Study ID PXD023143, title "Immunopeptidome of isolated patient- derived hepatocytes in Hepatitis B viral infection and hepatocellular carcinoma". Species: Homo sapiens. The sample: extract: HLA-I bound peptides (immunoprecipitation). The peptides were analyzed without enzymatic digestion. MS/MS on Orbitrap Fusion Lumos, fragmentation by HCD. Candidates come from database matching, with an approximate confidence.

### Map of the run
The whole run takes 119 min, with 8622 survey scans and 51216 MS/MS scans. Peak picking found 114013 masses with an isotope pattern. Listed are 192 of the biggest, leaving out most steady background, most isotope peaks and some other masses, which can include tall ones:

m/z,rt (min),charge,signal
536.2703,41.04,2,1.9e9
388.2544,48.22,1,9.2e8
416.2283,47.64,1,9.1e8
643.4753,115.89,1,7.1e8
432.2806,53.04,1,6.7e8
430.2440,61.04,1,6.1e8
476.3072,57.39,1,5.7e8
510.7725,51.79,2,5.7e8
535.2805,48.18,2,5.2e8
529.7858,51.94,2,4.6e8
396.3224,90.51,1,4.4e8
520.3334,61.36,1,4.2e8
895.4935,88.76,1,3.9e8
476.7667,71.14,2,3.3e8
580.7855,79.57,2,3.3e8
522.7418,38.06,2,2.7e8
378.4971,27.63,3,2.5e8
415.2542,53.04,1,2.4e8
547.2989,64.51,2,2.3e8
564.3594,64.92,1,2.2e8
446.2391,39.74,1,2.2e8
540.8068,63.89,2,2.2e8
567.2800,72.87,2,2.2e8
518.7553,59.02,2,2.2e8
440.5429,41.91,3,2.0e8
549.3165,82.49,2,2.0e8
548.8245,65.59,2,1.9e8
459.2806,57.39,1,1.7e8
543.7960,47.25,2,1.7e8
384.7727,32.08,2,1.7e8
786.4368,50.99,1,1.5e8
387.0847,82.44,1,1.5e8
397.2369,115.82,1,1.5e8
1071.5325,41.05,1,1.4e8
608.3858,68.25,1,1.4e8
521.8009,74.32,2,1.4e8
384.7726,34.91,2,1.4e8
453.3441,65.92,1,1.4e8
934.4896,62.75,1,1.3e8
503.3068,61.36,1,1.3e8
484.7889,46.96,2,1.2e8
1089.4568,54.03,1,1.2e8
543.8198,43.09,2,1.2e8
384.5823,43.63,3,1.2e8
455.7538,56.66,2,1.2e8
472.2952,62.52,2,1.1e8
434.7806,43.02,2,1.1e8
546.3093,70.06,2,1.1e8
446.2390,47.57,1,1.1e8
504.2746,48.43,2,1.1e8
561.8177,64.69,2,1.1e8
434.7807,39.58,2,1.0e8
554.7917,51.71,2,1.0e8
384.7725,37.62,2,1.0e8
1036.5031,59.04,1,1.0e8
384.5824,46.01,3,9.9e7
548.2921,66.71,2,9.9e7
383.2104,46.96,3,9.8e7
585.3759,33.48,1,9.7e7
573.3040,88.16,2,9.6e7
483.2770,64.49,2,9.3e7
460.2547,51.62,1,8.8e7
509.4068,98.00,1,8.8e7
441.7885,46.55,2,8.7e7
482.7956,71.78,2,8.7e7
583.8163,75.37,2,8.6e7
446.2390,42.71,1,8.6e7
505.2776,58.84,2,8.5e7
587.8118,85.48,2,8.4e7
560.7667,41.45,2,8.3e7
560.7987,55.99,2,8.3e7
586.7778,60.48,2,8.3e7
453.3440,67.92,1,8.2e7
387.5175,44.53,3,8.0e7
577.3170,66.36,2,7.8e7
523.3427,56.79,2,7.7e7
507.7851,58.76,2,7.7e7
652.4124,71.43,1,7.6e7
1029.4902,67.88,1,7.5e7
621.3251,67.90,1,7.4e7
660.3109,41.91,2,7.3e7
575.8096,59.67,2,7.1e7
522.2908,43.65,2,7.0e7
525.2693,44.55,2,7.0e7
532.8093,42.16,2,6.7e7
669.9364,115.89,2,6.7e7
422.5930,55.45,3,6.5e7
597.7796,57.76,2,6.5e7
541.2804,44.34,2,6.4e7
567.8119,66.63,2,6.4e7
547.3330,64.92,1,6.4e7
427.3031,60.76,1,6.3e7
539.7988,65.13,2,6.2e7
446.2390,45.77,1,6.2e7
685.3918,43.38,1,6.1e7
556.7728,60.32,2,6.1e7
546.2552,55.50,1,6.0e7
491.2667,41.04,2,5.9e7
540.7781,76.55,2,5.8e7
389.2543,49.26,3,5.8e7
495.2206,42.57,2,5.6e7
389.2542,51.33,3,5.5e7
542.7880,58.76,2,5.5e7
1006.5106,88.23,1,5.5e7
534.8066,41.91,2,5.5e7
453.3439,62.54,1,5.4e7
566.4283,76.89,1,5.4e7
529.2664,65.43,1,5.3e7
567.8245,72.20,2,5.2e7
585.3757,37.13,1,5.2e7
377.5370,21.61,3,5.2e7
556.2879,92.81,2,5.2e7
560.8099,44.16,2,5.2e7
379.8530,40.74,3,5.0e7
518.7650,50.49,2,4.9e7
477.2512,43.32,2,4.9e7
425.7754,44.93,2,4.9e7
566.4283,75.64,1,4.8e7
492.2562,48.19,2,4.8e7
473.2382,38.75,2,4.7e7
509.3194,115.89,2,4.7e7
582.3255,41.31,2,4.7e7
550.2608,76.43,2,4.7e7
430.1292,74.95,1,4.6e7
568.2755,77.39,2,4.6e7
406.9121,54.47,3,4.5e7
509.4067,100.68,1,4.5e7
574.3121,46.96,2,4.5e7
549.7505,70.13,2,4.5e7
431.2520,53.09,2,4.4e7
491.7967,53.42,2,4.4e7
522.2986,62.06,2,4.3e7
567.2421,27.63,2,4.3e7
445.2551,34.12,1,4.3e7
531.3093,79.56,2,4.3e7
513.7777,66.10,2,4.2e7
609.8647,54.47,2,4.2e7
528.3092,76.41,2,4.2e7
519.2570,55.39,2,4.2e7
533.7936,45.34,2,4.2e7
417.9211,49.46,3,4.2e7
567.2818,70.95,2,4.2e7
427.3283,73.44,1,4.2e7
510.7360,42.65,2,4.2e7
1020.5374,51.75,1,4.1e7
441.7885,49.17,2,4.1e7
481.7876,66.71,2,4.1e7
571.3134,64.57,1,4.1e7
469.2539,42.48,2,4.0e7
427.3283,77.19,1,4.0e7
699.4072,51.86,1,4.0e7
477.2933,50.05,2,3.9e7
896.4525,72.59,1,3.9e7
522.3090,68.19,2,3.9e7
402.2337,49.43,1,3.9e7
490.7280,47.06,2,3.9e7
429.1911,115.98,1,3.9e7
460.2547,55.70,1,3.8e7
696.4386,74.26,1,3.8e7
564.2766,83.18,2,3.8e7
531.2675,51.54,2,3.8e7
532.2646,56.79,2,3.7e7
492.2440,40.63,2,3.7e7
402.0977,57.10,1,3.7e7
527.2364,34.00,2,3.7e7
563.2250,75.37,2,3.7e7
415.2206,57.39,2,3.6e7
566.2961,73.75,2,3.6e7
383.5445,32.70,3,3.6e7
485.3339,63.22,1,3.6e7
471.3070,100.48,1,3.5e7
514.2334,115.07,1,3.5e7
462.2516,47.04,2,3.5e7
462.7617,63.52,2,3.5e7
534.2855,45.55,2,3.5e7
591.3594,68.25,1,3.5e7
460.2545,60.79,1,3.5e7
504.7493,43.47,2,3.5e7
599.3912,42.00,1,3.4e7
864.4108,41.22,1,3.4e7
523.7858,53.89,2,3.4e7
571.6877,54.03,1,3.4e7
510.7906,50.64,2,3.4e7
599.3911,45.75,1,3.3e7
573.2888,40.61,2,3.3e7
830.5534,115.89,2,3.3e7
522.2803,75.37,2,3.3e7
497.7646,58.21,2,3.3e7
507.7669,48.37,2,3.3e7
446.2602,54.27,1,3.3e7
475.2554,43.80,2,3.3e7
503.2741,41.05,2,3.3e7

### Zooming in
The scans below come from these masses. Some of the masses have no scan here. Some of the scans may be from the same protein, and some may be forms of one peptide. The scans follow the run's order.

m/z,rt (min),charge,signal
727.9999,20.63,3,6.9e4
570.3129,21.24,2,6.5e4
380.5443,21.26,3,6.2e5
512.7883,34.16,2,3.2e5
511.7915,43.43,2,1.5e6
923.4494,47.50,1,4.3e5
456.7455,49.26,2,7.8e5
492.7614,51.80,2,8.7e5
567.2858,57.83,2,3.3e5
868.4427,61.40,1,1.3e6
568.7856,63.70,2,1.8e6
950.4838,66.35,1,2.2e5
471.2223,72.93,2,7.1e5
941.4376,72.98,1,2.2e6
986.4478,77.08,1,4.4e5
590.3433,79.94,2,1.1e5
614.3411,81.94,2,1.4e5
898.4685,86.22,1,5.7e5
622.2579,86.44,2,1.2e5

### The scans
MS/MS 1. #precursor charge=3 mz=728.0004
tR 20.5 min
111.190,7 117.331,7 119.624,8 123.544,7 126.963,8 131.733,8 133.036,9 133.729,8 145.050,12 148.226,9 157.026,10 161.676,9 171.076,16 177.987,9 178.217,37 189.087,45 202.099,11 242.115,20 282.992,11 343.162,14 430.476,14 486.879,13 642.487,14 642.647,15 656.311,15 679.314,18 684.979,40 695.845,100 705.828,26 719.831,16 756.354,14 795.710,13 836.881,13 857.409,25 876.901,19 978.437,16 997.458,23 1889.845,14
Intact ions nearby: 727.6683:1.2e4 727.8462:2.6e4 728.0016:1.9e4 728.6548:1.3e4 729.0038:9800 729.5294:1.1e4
Assignment: no confident match

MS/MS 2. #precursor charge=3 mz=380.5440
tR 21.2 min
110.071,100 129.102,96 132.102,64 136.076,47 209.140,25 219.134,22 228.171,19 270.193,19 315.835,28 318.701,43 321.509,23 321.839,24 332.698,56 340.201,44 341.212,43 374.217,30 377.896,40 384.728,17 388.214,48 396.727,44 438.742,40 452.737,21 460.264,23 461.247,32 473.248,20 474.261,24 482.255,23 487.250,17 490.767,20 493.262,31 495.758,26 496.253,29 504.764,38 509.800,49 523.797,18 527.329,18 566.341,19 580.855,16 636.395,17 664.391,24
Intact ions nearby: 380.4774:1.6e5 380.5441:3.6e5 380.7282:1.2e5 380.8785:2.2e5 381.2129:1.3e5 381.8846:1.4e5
Assignment: RIKEHQESL - 0.99
Protein: Cytochrome P450 2C18 (CYP2C18, P33260)
Ions assigned:
110.071	imm H
132.102	y1
219.134	y2
270.193	b2
332.698	b5 2+
388.214	b6-NH3 2+
396.727	b6 2+
452.737	b7-NH3 2+
461.247	b7 2+
495.758	b8-H2O 2+
496.253	b8-NH3 2+
504.764	b8 2+
527.329	b4
636.395	a5
664.391	b5

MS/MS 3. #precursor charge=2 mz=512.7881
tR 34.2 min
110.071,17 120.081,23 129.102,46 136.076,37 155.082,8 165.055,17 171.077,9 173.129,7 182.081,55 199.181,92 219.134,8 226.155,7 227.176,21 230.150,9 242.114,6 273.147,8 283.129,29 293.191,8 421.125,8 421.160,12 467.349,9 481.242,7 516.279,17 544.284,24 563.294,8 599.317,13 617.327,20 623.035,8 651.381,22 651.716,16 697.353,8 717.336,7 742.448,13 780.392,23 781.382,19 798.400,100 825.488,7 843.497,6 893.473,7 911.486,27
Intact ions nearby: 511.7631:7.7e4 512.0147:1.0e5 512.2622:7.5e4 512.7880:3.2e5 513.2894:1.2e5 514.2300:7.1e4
Assignment: IITKGTQTY - 0.95
Protein: DNA mismatch repair protein Msh6 (MSH6, P52701)
Ions assigned:
136.076	imm Y
182.081	y1
199.181	a2
227.176	b2
230.150	internal TK
283.129	y2
697.353	y6
742.448	b7
780.392	y7-H2O
781.382	y7-NH3
798.400	y7
825.488	b8-H2O
843.497	b8
893.473	y8-H2O
911.486	y8

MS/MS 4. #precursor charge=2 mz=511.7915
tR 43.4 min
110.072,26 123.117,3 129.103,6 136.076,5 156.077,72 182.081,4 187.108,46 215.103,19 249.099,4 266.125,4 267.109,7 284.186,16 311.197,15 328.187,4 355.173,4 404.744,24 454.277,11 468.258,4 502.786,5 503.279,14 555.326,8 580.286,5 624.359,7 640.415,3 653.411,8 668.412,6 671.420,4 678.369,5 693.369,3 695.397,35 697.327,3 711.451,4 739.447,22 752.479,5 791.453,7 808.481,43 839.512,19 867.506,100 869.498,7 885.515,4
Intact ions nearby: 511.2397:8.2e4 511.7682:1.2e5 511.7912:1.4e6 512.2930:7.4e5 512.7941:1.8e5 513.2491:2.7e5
Assignment: DVIARIAQH - 0.99
Protein: Atos homolog protein A (ATOSA, Q32MH5)
Ions assigned:
110.072	imm H
156.077	y1
187.108	a2
215.103	b2
266.125	y2-H2O
267.109	y2-NH3
328.187	b3
355.173	y3
404.744	y7 2+
454.277	y8 2+
468.258	y4
502.786	prec-H2O 2+
503.279	prec-NH3 2+
555.326	b5
624.359	y5
640.415	a6
668.412	b6
678.369	y6-NH3
695.397	y6
711.451	a7
739.447	b7
791.453	y7-NH3
808.481	y7
839.512	a8
867.506	b8

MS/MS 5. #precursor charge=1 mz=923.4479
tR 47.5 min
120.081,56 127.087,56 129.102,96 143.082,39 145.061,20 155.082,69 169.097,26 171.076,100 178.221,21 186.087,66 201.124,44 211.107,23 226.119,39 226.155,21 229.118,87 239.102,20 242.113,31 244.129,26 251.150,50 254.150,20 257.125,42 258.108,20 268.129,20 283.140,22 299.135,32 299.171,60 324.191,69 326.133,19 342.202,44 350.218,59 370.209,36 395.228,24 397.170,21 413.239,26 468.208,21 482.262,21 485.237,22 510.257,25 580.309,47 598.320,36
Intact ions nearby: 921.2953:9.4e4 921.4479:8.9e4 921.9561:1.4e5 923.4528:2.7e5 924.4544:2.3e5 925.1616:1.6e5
Assignment: EVIANASGY - 0.99
Protein: Dermatan-sulfate epimerase (DSE, Q9UL01)
Ions assigned:
201.124	a2
229.118	b2
239.102	y2
257.125	internal ANA
299.171	internal IAN
326.133	y3
342.202	b3
370.209	internal IANA
395.228	b4-H2O
397.170	y4
413.239	b4
510.257	b5-NH3
580.309	b6-H2O
598.320	b6

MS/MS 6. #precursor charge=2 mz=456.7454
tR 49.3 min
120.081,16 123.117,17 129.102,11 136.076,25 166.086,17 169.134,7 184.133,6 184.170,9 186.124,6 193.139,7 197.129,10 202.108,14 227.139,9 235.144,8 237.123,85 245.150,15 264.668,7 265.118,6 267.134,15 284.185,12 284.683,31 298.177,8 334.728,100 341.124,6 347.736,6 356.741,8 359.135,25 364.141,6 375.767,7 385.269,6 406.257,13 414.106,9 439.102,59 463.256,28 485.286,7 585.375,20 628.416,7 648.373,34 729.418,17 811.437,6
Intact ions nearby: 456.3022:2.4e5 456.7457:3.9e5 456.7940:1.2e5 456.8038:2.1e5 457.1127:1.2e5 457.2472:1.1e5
Assignment: TYGKPVTF - 0.90
Protein: TM2 domain-containing protein 3 (TM2D3, Q9BRN9)
Ions assigned:
120.081	imm F
136.076	imm Y
166.086	y1
237.123	a2
265.118	b2
267.134	y2
298.177	internal PVT
463.256	y4
648.373	y6
811.437	y7

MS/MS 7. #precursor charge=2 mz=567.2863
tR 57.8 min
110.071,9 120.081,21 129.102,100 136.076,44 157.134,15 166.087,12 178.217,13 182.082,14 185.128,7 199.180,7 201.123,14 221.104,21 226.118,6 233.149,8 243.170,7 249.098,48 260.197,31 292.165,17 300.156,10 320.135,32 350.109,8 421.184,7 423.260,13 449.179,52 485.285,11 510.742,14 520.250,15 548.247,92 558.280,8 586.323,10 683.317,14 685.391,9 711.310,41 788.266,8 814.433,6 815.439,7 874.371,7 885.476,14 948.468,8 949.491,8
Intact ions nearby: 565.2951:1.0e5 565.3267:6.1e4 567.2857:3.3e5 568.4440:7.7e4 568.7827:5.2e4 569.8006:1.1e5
Assignment: [Gln->pyro-Glu]-QHAEVYYKL - 0.99
Protein: Protein PBDC1 (PBDC1, Q9BVG4)
Ions assigned:
110.071	imm H
136.076	imm Y
221.104	a2
243.170	y2-NH3
249.098	b2
260.197	y2
292.165	internal YK
300.156	internal AEV
320.135	b3
421.184	a4
423.260	y3
449.179	b4
520.250	a5
548.247	b5
558.280	prec-H2O 2+
586.323	y4
683.317	a6
685.391	y5
711.310	b6
814.433	y6
874.371	b7
885.476	y7

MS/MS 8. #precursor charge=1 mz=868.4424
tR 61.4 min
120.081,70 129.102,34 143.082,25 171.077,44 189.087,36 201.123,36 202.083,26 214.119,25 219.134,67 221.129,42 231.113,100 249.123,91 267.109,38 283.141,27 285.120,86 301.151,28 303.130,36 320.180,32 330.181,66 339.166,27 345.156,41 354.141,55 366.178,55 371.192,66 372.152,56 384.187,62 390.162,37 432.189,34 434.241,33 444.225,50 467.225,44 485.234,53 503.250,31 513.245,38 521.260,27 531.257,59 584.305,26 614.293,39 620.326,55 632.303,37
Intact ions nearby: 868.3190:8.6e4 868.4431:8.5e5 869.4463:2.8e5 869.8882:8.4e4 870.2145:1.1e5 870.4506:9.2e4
Assignment: FTVGGSTSL - 0.99
Protein: Neurogenic locus notch homolog protein 1 (NOTCH1, P46531)
Ions assigned:
120.081	imm F
201.123	y2-H2O
202.083	internal GGS
214.119	internal VGG
219.134	y2
221.129	a2
249.123	b2
301.151	internal VGGS
303.130	internal GGST
320.180	y3
444.225	b5-H2O
503.250	y6-H2O
521.260	y6
531.257	b6-H2O
620.326	y7
632.303	b7-H2O

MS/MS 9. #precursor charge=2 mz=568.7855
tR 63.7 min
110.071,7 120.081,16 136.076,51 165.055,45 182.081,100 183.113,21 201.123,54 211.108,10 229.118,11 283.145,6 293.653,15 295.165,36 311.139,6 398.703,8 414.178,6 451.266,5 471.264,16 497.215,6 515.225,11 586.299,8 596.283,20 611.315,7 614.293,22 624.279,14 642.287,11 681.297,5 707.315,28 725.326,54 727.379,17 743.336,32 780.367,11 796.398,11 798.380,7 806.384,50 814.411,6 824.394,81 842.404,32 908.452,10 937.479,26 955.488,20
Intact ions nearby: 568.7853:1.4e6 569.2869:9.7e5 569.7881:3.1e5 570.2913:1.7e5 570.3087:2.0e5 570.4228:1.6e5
Assignment: EVFEHTVLY - 0.99
Protein: tRNA-specific adenosine deaminase 2 (ADAT2, Q7Z6V5)
Ions assigned:
110.071	imm H
120.081	imm F
136.076	imm Y
182.081	y1
201.123	a2
211.108	b2-H2O
229.118	b2
295.165	y2
414.178	internal FEH
451.266	internal HTVL
515.225	internal FEHT
614.293	a5
624.279	b5-H2O
642.287	b5
725.326	b6-H2O
743.336	b6
814.411	a7
824.394	b7-H2O
842.404	b7
908.452	y7
937.479	b8-H2O
955.488	b8

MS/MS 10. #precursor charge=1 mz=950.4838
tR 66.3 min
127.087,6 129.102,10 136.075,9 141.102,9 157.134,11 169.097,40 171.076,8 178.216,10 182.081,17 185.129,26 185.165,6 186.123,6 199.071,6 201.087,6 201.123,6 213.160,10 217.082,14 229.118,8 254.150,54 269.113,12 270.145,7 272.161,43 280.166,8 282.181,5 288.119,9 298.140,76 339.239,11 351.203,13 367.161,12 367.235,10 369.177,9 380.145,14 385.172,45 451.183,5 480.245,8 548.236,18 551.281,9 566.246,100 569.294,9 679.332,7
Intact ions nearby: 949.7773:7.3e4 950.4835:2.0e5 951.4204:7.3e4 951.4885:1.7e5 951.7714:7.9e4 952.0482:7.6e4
Assignment: ALSLPAESY - 0.99
Protein: Protein PBDC1 (PBDC1, Q9BVG4)
Ions assigned:
136.075	imm Y
157.134	a2
182.081	y1
185.129	b2
269.113	y2
272.161	b3
282.181	internal LPA
288.119	internal AES
298.140	internal PAE
367.235	b4-H2O
380.145	y3-H2O
385.172	internal PAES
451.183	y4-H2O
548.236	y5-H2O
566.246	y5
679.332	y6

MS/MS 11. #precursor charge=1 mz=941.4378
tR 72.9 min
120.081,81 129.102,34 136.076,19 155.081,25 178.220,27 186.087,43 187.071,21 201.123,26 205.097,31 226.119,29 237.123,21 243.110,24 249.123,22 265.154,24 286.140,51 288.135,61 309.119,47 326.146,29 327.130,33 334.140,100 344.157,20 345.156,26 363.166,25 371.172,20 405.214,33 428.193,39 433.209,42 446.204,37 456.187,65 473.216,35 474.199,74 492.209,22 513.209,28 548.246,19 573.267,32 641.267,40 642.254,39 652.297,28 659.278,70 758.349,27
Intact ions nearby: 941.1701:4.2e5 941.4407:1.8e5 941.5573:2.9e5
Assignment: GQGTFGEVF - 0.99
Protein: Cyclin-dependent kinase 9 (CDK9, P50750)
Ions assigned:
120.081	imm F
186.087	b2
243.110	b3
265.154	y2
286.140	internal GEV
326.146	b4-H2O
327.130	b4-NH3
334.140	internal FGE
344.157	b4
363.166	internal GTFG
433.209	y4-H2O
473.216	b5-H2O
474.199	b5-NH3
548.246	b6
659.278	b7-H2O
758.349	b8-H2O

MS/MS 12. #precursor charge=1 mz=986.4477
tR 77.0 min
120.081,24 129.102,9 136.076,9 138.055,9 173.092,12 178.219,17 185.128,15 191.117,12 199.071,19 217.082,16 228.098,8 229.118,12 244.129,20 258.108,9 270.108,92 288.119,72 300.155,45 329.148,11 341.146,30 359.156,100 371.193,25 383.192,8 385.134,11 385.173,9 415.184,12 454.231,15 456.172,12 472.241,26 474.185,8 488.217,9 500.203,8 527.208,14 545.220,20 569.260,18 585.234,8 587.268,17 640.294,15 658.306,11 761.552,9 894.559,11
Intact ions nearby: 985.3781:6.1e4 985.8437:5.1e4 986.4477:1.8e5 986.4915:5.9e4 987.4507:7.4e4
Assignment: DTAALDAFY - 0.99
Protein: Mitogen-activated protein kinase kinase kinase 6 (MAP3K6, O95382)
Ions assigned:
120.081	imm F
136.076	imm Y
173.092	internal TA
185.128	internal AL
217.082	b2
229.118	internal LD
244.129	internal TAA
288.119	b3
300.155	internal ALD
329.148	y2
341.146	b4-H2O
359.156	b4
371.193	internal AALD
454.231	b5-H2O
472.241	b5
569.260	b6-H2O
587.268	b6
640.294	b7-H2O
658.306	b7

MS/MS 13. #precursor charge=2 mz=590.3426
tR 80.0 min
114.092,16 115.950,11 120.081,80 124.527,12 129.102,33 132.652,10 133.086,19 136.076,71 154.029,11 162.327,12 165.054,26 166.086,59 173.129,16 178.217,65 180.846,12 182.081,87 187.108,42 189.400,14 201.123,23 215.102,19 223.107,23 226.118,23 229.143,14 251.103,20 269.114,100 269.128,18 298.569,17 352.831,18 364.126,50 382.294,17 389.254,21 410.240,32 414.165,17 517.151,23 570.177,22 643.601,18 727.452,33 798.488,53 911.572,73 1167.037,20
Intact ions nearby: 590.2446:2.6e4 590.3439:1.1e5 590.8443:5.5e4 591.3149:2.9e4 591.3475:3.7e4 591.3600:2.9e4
Assignment: KLFPQLAISY - 0.99
Protein: Peroxisomal acyl-coenzyme A oxidase 2 (ACOX2, Q99424)
Ions assigned:
120.081	imm F
136.076	imm Y
173.129	internal IS-CO
182.081	y1
201.123	internal IS
226.118	internal PQ
251.103	y2-H2O
269.114	y2
389.254	b3
410.240	internal PQLA
727.452	b6
798.488	b7
911.572	b8

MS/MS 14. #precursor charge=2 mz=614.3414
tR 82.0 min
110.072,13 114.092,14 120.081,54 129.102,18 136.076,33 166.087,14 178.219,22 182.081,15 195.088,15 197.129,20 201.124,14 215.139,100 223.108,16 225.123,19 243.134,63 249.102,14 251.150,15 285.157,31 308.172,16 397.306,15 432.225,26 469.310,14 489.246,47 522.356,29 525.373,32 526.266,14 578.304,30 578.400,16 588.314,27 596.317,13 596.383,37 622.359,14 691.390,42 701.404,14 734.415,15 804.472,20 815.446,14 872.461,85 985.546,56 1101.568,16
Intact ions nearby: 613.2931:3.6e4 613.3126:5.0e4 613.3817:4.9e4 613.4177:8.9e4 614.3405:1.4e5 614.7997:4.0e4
Assignment: ELIGNLVGHLY - 0.99
Protein: Derlin-1 (DERL1, Q9BUN8)
Ions assigned:
110.072	imm H
136.076	imm Y
182.081	y1
195.088	internal GH
215.139	a2
225.123	b2-H2O
243.134	b2
251.150	internal HL
285.157	internal IGN
308.172	internal GHL
432.225	y3
489.246	y4
588.314	y5
622.359	b6-H2O
701.404	y6
815.446	y7
872.461	y8
985.546	y9

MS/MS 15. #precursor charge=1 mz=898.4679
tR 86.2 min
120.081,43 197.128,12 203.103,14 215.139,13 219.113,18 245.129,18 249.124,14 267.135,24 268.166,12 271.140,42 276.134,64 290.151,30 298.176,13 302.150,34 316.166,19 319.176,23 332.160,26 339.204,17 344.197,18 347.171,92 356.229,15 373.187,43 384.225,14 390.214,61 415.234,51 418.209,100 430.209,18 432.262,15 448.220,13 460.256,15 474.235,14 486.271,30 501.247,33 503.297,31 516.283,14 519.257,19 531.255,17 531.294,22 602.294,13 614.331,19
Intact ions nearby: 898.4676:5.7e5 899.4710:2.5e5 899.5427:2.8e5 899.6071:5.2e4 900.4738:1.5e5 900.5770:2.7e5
Assignment: GAFAALTTF - 0.99
Protein: Long-chain-fatty-acid--CoA ligase 1 (ACSL1, P33121)
Ions assigned:
120.081	imm F
249.124	y2-H2O
267.135	y2
276.134	b3
290.151	internal AFA
319.176	a4
347.171	b4
390.214	a5
418.209	b5
503.297	a6
531.294	b6
614.331	b7-H2O

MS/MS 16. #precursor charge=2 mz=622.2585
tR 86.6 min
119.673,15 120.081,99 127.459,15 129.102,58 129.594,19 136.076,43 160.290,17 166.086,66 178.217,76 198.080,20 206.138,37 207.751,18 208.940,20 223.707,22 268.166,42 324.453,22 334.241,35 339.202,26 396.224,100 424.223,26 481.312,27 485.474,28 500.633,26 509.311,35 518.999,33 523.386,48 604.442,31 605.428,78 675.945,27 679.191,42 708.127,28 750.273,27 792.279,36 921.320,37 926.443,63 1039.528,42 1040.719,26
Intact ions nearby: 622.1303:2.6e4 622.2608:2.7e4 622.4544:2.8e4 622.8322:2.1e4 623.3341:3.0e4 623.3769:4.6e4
Assignment: unassigned

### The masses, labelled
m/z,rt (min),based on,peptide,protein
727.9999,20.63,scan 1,unassigned,-
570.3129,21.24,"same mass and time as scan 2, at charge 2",RIKEHQESL,CYP2C18
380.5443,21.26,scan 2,RIKEHQESL,CYP2C18
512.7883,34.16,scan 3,IITKGTQTY,MSH6
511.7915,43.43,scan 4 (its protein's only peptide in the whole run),DVIARIAQH,ATOSA (rests on one peptide)
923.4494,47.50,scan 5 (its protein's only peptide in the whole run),EVIANASGY,DSE (rests on one peptide)
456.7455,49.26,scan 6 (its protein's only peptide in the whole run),TYGKPVTF,TM2D3 (rests on one peptide)
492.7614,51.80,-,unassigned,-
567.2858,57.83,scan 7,[Gln->pyro-Glu]-QHAEVYYKL,PBDC1
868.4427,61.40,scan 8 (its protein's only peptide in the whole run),FTVGGSTSL,NOTCH1 (rests on one peptide)
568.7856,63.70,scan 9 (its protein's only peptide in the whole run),EVFEHTVLY,ADAT2 (rests on one peptide)
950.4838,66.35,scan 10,ALSLPAESY,PBDC1
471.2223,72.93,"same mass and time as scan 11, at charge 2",GQGTFGEVF,CDK9
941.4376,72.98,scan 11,GQGTFGEVF,CDK9
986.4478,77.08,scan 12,DTAALDAFY,MAP3K6
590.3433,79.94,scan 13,KLFPQLAISY,ACOX2
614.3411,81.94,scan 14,ELIGNLVGHLY,DERL1
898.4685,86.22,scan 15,GAFAALTTF,ACSL1
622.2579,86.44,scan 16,unassigned,-

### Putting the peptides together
- Scans 7 and 10: 2 peptides of Protein PBDC1 (PBDC1, Q9BVG4). These scans cover residues 21-29 and 45-53 of its 233 residues.